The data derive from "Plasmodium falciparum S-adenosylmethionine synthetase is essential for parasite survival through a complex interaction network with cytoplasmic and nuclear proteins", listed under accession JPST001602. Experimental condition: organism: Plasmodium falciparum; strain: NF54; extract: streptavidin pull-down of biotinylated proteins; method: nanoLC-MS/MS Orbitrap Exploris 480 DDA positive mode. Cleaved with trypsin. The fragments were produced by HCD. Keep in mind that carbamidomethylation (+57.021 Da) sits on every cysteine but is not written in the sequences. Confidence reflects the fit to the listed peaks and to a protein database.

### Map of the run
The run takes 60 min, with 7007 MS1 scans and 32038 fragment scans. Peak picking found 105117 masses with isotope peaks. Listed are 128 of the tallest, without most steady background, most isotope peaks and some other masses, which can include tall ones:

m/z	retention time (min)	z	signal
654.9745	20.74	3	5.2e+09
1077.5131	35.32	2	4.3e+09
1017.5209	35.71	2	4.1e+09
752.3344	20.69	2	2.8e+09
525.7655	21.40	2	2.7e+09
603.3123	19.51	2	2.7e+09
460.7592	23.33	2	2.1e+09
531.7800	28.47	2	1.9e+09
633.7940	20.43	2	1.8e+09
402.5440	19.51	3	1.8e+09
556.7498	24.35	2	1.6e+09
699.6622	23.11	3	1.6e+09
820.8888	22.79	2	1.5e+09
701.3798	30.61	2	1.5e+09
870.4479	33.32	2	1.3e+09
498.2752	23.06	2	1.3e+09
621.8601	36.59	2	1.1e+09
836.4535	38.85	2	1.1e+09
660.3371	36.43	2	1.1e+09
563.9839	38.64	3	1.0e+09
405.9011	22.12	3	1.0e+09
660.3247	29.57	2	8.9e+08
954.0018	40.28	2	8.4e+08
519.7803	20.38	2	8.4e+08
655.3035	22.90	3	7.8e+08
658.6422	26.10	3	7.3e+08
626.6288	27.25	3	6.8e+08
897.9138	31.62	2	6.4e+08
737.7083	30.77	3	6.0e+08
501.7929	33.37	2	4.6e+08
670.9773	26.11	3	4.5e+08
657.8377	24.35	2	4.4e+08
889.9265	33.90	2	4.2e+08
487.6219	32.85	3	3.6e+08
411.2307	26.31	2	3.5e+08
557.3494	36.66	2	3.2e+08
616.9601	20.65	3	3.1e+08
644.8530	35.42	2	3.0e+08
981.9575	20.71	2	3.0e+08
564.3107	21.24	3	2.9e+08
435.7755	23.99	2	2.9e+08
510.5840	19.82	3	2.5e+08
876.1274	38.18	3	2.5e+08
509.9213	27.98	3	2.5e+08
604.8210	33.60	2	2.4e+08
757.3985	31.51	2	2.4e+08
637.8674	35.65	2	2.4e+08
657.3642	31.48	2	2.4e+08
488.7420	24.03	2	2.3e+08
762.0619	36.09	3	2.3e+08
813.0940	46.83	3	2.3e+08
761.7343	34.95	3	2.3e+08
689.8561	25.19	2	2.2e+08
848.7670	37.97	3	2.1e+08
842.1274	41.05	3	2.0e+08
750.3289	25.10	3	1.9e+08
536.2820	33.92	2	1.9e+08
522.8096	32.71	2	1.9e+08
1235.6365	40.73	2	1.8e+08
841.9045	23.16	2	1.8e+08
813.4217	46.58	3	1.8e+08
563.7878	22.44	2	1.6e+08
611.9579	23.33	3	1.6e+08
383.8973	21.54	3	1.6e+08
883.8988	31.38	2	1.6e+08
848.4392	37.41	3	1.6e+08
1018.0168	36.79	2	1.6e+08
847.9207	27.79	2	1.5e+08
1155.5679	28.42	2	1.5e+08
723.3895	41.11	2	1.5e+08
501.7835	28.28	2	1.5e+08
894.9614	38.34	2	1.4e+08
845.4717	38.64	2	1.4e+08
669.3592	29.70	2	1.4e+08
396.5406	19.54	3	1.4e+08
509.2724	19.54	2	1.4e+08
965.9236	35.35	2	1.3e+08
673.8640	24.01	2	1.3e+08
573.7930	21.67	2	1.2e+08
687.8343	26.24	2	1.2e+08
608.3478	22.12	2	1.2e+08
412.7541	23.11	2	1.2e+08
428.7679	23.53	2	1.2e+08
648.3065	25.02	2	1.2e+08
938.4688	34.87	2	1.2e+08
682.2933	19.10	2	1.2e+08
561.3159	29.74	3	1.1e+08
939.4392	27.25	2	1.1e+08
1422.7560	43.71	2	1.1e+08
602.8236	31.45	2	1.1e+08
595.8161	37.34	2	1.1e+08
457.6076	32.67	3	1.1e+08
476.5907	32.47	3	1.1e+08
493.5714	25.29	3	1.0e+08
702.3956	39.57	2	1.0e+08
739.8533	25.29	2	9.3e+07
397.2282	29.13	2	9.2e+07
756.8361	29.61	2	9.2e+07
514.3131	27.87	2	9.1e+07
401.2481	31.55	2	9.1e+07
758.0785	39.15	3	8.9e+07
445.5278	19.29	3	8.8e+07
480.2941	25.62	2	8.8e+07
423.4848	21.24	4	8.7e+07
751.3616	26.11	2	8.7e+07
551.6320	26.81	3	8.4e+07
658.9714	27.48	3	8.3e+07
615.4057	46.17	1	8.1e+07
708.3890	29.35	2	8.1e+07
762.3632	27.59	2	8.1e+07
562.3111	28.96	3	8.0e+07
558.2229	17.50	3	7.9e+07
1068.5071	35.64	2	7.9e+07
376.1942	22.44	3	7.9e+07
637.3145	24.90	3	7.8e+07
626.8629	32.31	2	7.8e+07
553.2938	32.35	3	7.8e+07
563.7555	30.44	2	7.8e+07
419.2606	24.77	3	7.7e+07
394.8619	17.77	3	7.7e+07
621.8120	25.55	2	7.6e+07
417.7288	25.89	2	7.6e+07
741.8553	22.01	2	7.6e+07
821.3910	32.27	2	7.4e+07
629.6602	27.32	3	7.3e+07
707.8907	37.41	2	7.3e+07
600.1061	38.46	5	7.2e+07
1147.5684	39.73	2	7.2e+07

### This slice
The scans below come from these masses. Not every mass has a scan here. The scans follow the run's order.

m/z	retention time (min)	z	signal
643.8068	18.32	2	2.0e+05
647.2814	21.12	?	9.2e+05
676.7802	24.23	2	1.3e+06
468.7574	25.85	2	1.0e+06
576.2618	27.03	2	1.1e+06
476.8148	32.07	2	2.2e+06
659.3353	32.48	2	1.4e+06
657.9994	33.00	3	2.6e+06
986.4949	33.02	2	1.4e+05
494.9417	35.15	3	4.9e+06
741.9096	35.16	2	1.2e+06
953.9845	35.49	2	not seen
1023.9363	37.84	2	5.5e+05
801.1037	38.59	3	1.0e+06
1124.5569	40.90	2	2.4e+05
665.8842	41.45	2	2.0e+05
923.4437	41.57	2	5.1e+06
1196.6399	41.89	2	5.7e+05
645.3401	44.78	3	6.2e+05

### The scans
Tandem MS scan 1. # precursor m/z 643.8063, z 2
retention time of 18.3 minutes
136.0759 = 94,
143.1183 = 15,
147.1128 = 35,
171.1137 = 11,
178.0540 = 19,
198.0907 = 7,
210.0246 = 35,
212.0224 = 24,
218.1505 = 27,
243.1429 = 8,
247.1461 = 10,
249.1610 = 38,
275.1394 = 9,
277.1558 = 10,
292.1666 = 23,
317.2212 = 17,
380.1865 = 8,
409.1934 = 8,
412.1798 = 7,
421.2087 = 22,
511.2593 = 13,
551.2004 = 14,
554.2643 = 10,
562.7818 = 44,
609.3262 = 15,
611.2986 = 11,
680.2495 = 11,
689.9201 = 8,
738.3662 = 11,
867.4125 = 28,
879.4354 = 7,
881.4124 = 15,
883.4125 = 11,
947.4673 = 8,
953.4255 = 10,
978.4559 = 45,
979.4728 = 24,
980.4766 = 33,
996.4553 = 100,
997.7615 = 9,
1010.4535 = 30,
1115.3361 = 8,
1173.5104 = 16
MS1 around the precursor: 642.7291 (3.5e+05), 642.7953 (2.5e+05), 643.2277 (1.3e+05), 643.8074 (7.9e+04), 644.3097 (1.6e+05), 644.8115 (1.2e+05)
Matches:
1. IYGDNNVNSYK [probable]
What each peak is: imm Y 136.0759; y1 147.1128; a2 249.1610; b2 277.1558; y2-H2O 292.1666; y3-NH3 380.1865; y4 511.2593; y8 953.4255; y9 1010.4535; y10 1173.5104

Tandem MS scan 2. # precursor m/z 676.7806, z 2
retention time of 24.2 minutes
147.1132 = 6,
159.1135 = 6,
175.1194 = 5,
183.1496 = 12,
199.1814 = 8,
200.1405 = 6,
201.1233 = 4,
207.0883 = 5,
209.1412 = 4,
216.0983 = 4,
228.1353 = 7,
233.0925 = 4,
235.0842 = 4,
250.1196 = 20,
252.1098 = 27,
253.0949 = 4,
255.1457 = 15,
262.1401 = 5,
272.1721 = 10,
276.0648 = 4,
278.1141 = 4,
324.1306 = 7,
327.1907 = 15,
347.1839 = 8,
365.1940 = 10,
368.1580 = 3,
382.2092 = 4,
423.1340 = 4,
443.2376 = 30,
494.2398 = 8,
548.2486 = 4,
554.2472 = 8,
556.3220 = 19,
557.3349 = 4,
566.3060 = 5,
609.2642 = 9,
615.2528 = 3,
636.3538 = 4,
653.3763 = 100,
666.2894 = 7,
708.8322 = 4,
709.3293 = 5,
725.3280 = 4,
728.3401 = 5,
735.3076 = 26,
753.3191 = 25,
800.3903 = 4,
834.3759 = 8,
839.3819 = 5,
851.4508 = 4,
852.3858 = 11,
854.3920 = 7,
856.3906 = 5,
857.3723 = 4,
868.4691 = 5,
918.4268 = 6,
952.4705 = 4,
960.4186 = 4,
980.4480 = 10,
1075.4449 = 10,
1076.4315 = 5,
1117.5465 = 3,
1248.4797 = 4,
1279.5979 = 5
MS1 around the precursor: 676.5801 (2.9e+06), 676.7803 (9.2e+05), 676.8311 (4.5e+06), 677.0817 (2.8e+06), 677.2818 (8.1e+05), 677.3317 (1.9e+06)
Matches:
1. NYDCFVYEDK [probable]
What each peak is: y1 147.1132; a2 250.1196; y2 262.1401; b2 278.1141; y4 554.2472; y6 800.3903; y7 960.4186; y8 1075.4449

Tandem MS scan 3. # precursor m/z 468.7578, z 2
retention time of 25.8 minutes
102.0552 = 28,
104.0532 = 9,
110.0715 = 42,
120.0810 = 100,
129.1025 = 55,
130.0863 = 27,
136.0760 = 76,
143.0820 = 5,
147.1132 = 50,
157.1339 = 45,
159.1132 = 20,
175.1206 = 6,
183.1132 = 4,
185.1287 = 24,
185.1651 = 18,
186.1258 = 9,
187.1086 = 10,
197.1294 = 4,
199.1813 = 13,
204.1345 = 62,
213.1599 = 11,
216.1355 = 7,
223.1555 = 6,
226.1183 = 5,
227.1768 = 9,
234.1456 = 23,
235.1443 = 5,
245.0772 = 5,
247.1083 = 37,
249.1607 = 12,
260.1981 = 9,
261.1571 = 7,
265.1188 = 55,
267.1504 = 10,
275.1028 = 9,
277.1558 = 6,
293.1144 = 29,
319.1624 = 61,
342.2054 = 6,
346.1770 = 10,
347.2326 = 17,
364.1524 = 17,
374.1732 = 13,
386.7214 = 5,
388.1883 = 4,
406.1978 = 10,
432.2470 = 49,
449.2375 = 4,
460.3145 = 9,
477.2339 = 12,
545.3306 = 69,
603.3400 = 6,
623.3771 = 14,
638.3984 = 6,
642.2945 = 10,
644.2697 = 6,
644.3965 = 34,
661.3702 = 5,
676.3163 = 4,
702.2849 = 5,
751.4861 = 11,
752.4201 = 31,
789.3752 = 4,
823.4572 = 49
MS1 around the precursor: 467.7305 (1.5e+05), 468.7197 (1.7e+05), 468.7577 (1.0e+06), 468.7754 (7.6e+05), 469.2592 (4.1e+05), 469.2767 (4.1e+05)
Matches:
1. EYVLLDGK [confident]
What each peak is: a1 102.0552; y1-H2O 129.1025; y1-NH3 130.0863; imm Y 136.0760; y1 147.1132; internal VL-CO 185.1651; y2-H2O 186.1258; y2-NH3 187.1086; internal LL-CO 199.1813; y2 204.1345; internal VL 213.1599; internal LL 227.1768; a2 265.1188; b2-H2O 275.1028; b2 293.1144; y3 319.1624; internal LLD 342.2054; b3-H2O 374.1732; y4 432.2470; y5 545.3306; y6 644.3965

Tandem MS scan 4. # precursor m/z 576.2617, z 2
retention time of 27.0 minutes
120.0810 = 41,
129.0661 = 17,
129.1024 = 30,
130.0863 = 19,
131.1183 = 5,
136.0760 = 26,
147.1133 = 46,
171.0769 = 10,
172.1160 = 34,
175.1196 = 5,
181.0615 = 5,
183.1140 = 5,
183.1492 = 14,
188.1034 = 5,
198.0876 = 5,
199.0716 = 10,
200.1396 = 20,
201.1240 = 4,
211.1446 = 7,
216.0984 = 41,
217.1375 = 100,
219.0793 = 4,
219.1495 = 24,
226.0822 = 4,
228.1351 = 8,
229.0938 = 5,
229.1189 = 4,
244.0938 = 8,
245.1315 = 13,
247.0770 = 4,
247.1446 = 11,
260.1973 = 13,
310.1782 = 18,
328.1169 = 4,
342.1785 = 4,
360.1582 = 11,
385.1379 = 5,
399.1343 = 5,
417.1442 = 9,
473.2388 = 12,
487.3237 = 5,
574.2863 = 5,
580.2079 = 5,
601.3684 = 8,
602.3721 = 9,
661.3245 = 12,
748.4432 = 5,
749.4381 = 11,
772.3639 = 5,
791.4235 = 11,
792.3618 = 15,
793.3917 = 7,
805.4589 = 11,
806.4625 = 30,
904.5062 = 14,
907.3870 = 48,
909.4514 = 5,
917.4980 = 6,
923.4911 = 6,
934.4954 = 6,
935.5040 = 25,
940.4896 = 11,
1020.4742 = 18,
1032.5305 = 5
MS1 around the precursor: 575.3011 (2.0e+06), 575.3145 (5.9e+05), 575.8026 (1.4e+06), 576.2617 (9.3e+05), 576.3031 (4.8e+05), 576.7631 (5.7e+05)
Matches:
1. MLDMSTYYK [confident]
What each peak is: y1-H2O 129.1024; y1-NH3 130.0863; imm Y 136.0760; y1 147.1133; a2 217.1375; b2 245.1315; y2 310.1782; b3 360.1582; y3 473.2388; y4 574.2863; y5 661.3245; y6 792.3618; y7 907.3870; y8 1020.4742
Looks chimeric with: TNEGFNNILK [z=2] - b2 216.0984; y2 260.1973; y4 487.3237; y5 601.3684; y7 805.4589; y8 934.4954

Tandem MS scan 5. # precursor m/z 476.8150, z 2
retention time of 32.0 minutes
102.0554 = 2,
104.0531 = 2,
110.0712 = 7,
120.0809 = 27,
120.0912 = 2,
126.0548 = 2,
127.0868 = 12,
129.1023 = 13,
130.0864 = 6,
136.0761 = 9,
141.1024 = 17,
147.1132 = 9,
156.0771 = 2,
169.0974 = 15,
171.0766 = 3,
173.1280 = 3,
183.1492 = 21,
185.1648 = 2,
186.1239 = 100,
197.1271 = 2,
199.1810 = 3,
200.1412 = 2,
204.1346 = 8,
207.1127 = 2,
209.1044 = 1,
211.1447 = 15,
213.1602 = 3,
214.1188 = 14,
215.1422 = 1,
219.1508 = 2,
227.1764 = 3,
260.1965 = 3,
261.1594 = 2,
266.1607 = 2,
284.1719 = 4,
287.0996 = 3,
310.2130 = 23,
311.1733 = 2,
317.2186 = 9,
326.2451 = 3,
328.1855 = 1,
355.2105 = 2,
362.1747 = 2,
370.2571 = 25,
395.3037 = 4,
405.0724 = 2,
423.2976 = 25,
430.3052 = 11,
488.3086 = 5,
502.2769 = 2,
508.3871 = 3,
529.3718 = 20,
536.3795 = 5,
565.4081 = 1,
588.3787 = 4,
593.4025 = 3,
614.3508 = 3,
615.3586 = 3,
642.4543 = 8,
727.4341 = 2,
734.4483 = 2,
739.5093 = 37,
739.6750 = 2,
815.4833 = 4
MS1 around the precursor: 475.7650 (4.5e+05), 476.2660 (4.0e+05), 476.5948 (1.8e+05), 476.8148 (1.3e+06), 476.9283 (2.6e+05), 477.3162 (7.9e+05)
Matches:
1. NVPIVLIGK [confident]
What each peak is: y1-H2O 129.1023; y1-NH3 130.0864; y1 147.1132; internal PI-CO 183.1492; internal IV-CO 185.1648; a2 186.1239; internal VP 197.1271; internal LI-CO 199.1810; y2 204.1346; internal PI 211.1447; internal IV 213.1602; b2 214.1188; internal LI 227.1764; internal VPI 310.2130; b3 311.1733; y3 317.2186; internal IVL 326.2451; y7++ 370.2571; internal PIVL 423.2976; y4 430.3052; y5 529.3718; internal PIVLI 536.3795; internal PIVLIG 593.4025; y6 642.4543; y7 739.5093

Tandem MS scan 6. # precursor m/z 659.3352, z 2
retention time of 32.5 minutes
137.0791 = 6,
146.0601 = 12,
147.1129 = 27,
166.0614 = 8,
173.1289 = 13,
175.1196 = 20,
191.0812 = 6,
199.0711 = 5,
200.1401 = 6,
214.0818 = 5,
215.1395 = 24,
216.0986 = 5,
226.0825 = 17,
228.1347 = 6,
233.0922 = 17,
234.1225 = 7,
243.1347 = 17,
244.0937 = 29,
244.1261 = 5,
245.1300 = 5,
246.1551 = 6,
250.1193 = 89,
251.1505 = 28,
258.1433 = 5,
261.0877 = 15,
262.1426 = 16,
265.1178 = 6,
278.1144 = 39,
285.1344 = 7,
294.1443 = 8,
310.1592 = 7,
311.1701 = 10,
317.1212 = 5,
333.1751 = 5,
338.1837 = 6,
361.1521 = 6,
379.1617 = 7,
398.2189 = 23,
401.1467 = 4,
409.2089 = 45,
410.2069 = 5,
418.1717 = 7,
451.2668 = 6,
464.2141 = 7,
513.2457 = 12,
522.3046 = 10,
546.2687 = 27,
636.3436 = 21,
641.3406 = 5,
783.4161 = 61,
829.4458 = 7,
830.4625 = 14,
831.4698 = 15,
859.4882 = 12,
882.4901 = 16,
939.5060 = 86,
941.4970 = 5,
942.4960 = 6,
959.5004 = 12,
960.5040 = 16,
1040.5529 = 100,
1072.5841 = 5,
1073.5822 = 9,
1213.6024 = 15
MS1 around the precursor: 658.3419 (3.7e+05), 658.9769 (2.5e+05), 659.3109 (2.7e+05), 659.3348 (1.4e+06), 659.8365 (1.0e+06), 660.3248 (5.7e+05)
Matches:
1. NYTGVFNALYR [confident]
What each peak is: y1 175.1196; a2 250.1193; internal TGV 258.1433; b2-NH3 261.0877; internal YT 265.1178; b2 278.1144; y2 338.1837; b3-H2O 361.1521; b3 379.1617; b4-H2O 418.1717; y3 451.2668; y4 522.3046; y5 636.3436; y6 783.4161; y7 882.4901; y8 939.5060; y9 1040.5529

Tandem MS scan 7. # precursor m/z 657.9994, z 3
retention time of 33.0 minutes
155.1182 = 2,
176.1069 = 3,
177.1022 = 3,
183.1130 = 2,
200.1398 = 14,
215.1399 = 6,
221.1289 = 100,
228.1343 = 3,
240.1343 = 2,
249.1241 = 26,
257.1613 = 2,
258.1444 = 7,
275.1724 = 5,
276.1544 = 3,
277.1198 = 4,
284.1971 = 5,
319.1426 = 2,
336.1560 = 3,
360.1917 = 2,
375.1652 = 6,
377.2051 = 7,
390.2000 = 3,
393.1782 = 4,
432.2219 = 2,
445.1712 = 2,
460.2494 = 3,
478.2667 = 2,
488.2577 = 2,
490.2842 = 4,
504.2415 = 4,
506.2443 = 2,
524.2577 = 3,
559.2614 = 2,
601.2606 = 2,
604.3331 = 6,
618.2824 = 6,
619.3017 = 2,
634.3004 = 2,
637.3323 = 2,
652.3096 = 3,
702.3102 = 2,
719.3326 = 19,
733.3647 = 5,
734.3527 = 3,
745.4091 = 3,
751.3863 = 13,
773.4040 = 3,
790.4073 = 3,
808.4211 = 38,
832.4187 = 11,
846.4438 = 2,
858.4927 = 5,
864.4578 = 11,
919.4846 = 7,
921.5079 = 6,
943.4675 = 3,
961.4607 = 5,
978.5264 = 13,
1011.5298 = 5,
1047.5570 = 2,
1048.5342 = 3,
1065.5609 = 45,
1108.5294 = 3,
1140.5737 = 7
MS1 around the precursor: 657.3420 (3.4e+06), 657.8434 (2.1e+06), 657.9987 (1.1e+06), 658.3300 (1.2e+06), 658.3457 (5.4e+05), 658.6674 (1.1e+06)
Matches:
1. NIDAHTVLFEITNNDQK [confident]
What each peak is: a2 200.1398; b2 228.1343; y2-H2O 257.1613; y2-NH3 258.1444; y2 275.1724; y3 390.2000; internal TNND 445.1712; y4 504.2415; y5-NH3 601.2606; y5 618.2824; b6-H2O 634.3004; b6 652.3096; y6-NH3 702.3102; y6 719.3326; b7-H2O 733.3647; b7-NH3 734.3527; y7 832.4187; b8-H2O 846.4438; b8 864.4578; y8 961.4607; b9 1011.5298; y9 1108.5294; b10 1140.5737

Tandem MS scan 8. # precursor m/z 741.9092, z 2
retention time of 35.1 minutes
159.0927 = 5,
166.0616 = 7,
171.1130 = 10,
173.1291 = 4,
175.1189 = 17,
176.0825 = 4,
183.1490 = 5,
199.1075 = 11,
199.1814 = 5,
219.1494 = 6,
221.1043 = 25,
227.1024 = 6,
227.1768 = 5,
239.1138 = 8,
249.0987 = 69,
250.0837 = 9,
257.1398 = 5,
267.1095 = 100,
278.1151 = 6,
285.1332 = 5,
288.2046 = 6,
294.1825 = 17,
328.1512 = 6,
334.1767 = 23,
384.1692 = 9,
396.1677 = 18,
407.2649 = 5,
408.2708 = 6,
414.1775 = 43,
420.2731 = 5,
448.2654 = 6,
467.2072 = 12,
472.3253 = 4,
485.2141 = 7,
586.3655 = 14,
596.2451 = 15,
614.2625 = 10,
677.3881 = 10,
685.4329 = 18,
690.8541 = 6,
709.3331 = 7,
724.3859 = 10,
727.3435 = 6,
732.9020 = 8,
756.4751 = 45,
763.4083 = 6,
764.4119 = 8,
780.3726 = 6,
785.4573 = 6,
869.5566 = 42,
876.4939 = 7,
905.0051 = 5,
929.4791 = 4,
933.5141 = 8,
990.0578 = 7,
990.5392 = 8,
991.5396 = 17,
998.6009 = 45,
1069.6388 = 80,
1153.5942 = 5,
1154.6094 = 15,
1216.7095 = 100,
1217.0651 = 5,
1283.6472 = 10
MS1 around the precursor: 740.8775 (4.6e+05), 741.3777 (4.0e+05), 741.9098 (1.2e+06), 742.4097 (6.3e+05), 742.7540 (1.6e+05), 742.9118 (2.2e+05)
Matches:
1. EHFAELAVNAILR [confident]
What each peak is: internal AV 171.1130; y1 175.1189; internal IL-CO 199.1814; internal IL 227.1768; a2 239.1138; b2-H2O 249.0987; internal HF-CO 257.1398; b2 267.1095; internal HF 285.1332; y2 288.2046; b3-H2O 396.1677; b3 414.1775; b4-H2O 467.2072; y4 472.3253; b4 485.2141; y5 586.3655; b5-H2O 596.2451; b5 614.2625; y12++ 677.3881; y6 685.4329; b6-H2O 709.3331; b6 727.3435; p-H2O++ 732.9020; y7 756.4751; b7-H2O 780.3726; y8 869.5566; y9 998.6009; y10 1069.6388; y11 1216.7095

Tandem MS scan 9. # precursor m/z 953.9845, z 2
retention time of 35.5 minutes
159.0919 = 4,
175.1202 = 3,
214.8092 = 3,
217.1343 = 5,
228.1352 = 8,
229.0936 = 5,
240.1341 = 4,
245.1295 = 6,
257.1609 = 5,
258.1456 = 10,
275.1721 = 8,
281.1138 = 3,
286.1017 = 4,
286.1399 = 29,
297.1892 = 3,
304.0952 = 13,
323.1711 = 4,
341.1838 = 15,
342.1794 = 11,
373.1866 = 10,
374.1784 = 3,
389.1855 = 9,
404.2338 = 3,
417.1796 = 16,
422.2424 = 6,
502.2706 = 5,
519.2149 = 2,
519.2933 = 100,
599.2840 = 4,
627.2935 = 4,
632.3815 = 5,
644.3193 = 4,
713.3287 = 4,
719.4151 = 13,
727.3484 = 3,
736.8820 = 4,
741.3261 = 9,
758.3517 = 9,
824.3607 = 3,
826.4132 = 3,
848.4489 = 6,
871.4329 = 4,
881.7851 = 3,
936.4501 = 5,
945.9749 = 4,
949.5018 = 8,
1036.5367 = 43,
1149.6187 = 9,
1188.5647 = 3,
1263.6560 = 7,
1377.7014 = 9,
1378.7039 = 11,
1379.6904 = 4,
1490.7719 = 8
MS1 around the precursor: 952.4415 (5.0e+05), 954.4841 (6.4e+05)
Matches:
1. IDGMLNNISTESLPFQK [confident]
What each peak is: internal PF-CO 217.1343; internal LN 228.1352; internal NN 229.0936; internal PF 245.1295; y2-H2O 257.1609; a3 258.1456; y2 275.1721; b3 286.1399; internal DGM 304.0952; internal LNN 342.1794; internal PFQ 373.1866; a4 389.1855; b4 417.1796; y3 422.2424; y4-NH3 502.2706; y4 519.2933; y5 632.3815; b6 644.3193; y6 719.4151; y13-H2O++ 736.8820; b7-NH3 741.3261; b7 758.3517; y7 848.4489; b8 871.4329; y8 949.5018; y9 1036.5367; y10 1149.6187; b11 1188.5647; y11 1263.6560; y12 1377.7014; y12 isotope 1378.7039; y13 1490.7719

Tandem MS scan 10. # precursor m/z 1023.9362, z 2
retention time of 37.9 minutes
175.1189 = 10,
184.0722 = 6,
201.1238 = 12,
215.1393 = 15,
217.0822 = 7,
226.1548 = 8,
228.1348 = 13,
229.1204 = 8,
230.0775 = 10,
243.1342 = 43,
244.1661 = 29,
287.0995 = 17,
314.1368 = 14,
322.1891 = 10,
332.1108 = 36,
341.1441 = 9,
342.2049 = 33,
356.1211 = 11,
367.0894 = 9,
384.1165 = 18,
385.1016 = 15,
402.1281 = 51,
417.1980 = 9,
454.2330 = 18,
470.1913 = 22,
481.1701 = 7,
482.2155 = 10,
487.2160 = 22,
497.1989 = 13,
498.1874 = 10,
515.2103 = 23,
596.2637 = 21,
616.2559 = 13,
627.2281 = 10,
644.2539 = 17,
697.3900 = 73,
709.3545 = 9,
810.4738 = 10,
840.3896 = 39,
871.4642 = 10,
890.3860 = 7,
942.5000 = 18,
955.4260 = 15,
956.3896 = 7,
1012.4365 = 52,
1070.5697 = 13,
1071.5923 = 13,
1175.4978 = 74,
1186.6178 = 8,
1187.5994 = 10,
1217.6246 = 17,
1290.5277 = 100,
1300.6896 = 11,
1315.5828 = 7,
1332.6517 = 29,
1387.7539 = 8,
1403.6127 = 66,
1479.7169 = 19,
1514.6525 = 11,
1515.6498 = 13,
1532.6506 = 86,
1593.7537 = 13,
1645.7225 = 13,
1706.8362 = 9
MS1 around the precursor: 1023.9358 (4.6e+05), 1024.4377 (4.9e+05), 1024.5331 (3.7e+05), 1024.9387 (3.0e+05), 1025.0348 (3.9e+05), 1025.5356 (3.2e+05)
Matches:
1. N[Deamidated]GNDIEIDYGDMINCFR [likely]
2. NGN[Deamidated]DIEIDYGDMINCFR [unlikely]
Same sequence; the site is what is uncertain.
What each peak is, taking the likeliest candidate: y1 175.1189; internal DI-CO 201.1238; internal IE-CO 215.1393; internal IN 228.1348; internal DI 229.1204; internal ND 230.0775; internal IE 243.1342; b3 287.0995; y2 322.1891; b4-H2O 384.1165; b4-NH3 385.1016; b4 402.1281; y3 482.2155; a5 487.2160; b5-H2O 497.1989; b5-NH3 498.1874; b5 515.2103; y4 596.2637; a6 616.2559; b6-NH3 627.2281; b6 644.2539; y5 709.3545; y6 840.3896; y7 955.4260; y8 1012.4365; y9 1175.4978; y10 1290.5277; y11 1403.6127; y12-H2O 1514.6525; y12-NH3 1515.6498; y12 1532.6506; y13 1645.7225

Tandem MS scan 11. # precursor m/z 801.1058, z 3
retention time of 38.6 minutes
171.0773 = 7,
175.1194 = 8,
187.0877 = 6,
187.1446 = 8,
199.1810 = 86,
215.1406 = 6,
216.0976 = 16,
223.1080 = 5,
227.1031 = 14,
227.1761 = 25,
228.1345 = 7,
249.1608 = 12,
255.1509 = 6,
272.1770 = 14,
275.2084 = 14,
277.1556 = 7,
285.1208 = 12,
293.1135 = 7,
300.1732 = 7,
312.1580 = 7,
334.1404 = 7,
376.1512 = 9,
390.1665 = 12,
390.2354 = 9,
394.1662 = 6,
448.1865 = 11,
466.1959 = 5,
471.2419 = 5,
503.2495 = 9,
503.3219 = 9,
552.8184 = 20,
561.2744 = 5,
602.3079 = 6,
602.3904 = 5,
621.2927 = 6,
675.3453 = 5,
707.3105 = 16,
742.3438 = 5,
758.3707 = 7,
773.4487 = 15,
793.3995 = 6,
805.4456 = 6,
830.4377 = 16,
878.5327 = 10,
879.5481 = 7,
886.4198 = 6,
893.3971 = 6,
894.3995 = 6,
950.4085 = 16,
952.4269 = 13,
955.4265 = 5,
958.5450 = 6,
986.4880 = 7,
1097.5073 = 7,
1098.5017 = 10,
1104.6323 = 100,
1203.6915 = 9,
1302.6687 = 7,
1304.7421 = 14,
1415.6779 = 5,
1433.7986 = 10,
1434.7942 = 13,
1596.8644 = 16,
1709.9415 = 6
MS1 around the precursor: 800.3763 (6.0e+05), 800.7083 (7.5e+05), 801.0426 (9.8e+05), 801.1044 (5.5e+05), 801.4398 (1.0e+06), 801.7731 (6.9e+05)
Matches:
1. IINTSYLYETVPEYIVLDKK [confident]
What each peak is: a2 199.1810; internal NT 216.0976; internal PE 227.1031; b2 227.1761; internal IN 228.1345; internal YL-CO 249.1608; y2 275.2084; internal YL 277.1556; internal YE 293.1135; internal PEY 390.1665; y3 390.2354; internal NTSY 466.1959; internal PEYI 503.2495; y4 503.3219; y9++ 552.8184; y5 602.3904; b6-NH3 675.3453; b7 805.4456; y7 878.5327; y9 1104.6323; y10 1203.6915; y11 1304.7421; y12 1433.7986; y12 isotope 1434.7942; y13 1596.8644; y14 1709.9415

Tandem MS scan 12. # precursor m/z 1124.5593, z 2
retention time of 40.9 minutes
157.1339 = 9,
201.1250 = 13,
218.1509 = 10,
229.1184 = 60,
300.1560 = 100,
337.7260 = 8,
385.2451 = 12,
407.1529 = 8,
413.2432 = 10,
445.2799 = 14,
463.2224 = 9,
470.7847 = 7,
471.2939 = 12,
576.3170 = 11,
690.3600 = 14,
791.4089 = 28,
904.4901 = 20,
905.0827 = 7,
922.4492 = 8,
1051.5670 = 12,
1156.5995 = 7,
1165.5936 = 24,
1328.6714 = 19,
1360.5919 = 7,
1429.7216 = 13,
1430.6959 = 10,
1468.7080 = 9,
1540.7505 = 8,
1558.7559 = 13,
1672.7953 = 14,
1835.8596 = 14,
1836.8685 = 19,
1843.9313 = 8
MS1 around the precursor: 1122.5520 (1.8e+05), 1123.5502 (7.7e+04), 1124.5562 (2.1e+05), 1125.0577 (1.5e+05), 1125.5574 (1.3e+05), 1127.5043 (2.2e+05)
Matches:
1. VEAIYDQTYNFLTNMNLAK [confident]
What each peak is: a2 201.1250; y2 218.1509; b2 229.1184; b3 300.1560; a4 385.2451; b4 413.2432; y4 445.2799; internal AIYD 463.2224; y5 576.3170; y6 690.3600; y7 791.4089; y8 904.4901; y9 1051.5670; y10 1165.5936; y11 1328.6714; y12 1429.7216; b13-H2O 1540.7505; b13 1558.7559; b14 1672.7953; y15 1835.8596; y15 isotope 1836.8685

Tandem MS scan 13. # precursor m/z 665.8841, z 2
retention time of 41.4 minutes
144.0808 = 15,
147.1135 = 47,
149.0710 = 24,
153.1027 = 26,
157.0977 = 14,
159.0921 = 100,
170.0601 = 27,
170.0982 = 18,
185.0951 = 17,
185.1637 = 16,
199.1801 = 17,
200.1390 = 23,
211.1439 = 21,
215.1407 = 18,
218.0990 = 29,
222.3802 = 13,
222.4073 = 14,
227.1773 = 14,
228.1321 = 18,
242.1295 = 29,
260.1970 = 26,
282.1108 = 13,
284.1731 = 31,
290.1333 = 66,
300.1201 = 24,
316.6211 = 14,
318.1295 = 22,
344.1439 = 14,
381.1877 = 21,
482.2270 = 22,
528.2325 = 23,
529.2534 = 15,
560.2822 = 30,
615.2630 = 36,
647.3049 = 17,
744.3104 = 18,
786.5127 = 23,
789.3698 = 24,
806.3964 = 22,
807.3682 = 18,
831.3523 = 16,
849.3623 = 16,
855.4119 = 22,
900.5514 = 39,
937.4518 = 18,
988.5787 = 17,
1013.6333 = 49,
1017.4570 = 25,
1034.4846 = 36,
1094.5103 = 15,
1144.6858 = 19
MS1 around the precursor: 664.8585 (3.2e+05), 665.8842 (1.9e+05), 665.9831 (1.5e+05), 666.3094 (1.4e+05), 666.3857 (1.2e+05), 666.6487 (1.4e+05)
Matches:
1. WMINSLNVILK [confident]
What each peak is: y1 147.1135; imm W 159.0921; y2 260.1970; a2 290.1333; b2-H2O 300.1201; b2 318.1295; b4-NH3 528.2325; b5-NH3 615.2630; y7 786.5127; y8 900.5514; y9 1013.6333; y10 1144.6858

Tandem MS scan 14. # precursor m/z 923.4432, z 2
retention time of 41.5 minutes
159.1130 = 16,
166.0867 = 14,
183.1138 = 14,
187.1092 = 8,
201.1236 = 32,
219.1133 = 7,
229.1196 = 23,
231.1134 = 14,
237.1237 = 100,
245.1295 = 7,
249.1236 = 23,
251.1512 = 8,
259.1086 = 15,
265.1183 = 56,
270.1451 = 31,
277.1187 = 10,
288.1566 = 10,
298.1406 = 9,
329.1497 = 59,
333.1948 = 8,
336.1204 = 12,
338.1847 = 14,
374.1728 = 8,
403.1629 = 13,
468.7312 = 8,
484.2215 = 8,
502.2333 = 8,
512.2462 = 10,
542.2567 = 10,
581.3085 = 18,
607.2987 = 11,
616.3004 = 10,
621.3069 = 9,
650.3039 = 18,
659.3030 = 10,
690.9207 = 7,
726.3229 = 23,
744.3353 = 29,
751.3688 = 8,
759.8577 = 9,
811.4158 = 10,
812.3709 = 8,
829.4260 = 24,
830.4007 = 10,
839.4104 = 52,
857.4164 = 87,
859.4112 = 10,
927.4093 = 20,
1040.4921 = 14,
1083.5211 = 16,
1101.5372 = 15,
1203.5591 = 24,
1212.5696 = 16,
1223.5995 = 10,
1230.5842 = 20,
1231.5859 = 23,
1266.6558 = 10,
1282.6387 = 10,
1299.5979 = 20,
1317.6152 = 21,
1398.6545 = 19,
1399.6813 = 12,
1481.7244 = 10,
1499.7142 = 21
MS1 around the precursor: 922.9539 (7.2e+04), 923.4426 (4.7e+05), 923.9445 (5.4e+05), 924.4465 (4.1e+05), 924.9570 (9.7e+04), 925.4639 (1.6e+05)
Matches:
1. EFGSVSHLPFESVTYF [confident]
What each peak is: internal SV-CO 159.1130; y1 166.0867; internal VT-H2O 183.1138; internal SV 187.1092; internal VT 201.1236; internal TY-CO 237.1237; internal PF 245.1295; a2 249.1236; internal HL 251.1512; b2-H2O 259.1086; internal TY 265.1183; internal SVT-H2O 270.1451; b2 277.1187; internal SVT 288.1566; y2 329.1497; internal SHL 338.1847; internal PFE 374.1728; b4-H2O 403.1629; b9-H2O++ 468.7312; b5-H2O 502.2333; y5 616.3004; b12-H2O++ 650.3039; b7-H2O 726.3229; b7 744.3353; a8 829.4260; b8-H2O 839.4104; b8 857.4164; b10-H2O 1083.5211; b10 1101.5372; b11-H2O 1212.5696; b11 1230.5842; b11 isotope 1231.5859; b12-H2O 1299.5979; b12 1317.6152; b14-H2O 1499.7142

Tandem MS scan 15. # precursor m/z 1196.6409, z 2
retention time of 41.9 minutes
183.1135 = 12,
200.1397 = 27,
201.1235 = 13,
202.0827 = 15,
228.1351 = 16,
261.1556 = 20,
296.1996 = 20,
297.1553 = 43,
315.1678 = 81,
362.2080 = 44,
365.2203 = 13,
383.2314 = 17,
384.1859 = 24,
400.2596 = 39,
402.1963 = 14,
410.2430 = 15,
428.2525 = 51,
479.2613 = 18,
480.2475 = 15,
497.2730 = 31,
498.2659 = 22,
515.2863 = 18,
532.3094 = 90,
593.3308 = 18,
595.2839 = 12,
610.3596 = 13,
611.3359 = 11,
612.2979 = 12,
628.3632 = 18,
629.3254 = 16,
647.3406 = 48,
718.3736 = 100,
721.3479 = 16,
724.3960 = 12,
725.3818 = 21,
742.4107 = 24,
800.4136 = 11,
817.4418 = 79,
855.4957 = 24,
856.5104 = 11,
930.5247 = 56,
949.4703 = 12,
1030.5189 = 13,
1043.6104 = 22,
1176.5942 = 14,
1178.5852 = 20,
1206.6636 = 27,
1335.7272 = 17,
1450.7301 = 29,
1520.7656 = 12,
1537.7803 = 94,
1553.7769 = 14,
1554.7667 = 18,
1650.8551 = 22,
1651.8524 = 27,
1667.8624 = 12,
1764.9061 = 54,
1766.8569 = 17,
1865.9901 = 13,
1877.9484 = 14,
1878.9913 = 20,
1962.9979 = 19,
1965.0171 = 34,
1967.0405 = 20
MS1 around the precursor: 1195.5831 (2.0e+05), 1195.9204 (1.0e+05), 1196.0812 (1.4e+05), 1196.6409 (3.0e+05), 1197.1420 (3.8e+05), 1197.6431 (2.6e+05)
Matches:
1. ISNISLNISDEYLIVADGITNK [confident]
What each peak is: b2-H2O 183.1135; internal NI-CO 200.1397; b2 201.1235; internal SN 202.0827; internal NI 228.1351; y2 261.1556; b3-H2O 297.1553; b3 315.1678; y3 362.2080; internal SNIS 402.1963; b4-H2O 410.2430; b4 428.2525; b5-H2O 497.2730; b5 515.2863; y5 532.3094; b6-H2O 610.3596; b6-NH3 611.3359; b6 628.3632; y6-H2O 629.3254; y6 647.3406; y7 718.3736; b7-H2O 724.3960; b7-NH3 725.3818; b7 742.4107; y8-NH3 800.4136; y8 817.4418; b8 855.4957; y9 930.5247; y10 1043.6104; y11 1206.6636; y12 1335.7272; y13 1450.7301; y14-NH3 1520.7656; y14 1537.7803; y15 1650.8551; y15 isotope 1651.8524; y16 1764.9061; y18 1965.0171

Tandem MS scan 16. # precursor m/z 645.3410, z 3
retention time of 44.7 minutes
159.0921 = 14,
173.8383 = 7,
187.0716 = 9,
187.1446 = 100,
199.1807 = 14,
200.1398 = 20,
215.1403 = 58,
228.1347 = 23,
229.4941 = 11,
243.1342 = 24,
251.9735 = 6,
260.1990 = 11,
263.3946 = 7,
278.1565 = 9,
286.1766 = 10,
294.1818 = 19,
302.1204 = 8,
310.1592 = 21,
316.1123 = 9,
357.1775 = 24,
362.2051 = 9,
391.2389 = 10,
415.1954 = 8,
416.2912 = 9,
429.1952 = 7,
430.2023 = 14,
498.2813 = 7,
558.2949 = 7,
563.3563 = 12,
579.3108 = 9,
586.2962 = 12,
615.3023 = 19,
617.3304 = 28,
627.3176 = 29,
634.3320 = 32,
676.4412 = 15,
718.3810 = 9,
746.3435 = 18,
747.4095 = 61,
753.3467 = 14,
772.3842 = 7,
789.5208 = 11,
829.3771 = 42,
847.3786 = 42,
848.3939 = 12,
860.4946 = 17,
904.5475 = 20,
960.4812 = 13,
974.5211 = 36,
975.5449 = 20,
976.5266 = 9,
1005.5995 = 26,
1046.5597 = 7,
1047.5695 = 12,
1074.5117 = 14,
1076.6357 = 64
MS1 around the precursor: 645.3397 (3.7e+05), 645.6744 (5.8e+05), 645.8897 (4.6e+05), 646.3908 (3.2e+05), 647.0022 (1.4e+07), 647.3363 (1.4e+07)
Matches:
1. KELEDMTINLINELMK [confident]
What each peak is: y2 278.1565; internal INE 357.1775; y3 391.2389; b7-H2O++ 415.1954; b5 615.3023; y5 634.3320; b6 746.3435; y6 747.4095; b13++ 772.3842; b7-H2O 829.3771; b7 847.3786; y7 860.4946; b8 960.4812; y8 974.5211; b9 1074.5117
Looks chimeric with: TLATDILFGVIK [z=2] - b2 215.1403; y2 260.1990; b3 286.1766; y4 416.2912; y5 563.3563; y6 676.4412; y8 904.5475; y9 1005.5995; y10 1076.6357

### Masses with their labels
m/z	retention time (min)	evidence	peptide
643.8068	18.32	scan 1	IYGDNNVNSYK
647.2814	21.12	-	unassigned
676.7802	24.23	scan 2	NYDCFVYEDK
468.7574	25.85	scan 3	EYVLLDGK
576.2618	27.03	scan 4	MLDMSTYYK
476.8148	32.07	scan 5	NVPIVLIGK
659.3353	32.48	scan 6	NYTGVFNALYR
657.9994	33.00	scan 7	NIDAHTVLFEITNNDQK
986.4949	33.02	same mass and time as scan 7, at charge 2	NIDAHTVLFEITNNDQK
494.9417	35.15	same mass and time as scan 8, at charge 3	EHFAELAVNAILR
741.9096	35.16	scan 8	EHFAELAVNAILR
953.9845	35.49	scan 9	IDGMLNNISTESLPFQK
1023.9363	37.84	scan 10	N[Deamidated]GNDIEIDYGDMINCFR (site uncertain)
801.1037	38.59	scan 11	IINTSYLYETVPEYIVLDKK
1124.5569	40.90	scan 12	VEAIYDQTYNFLTNMNLAK
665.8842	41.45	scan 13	WMINSLNVILK
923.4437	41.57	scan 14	EFGSVSHLPFESVTYF
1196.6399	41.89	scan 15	ISNISLNISDEYLIVADGITNK
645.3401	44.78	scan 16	KELEDMTINLINELMK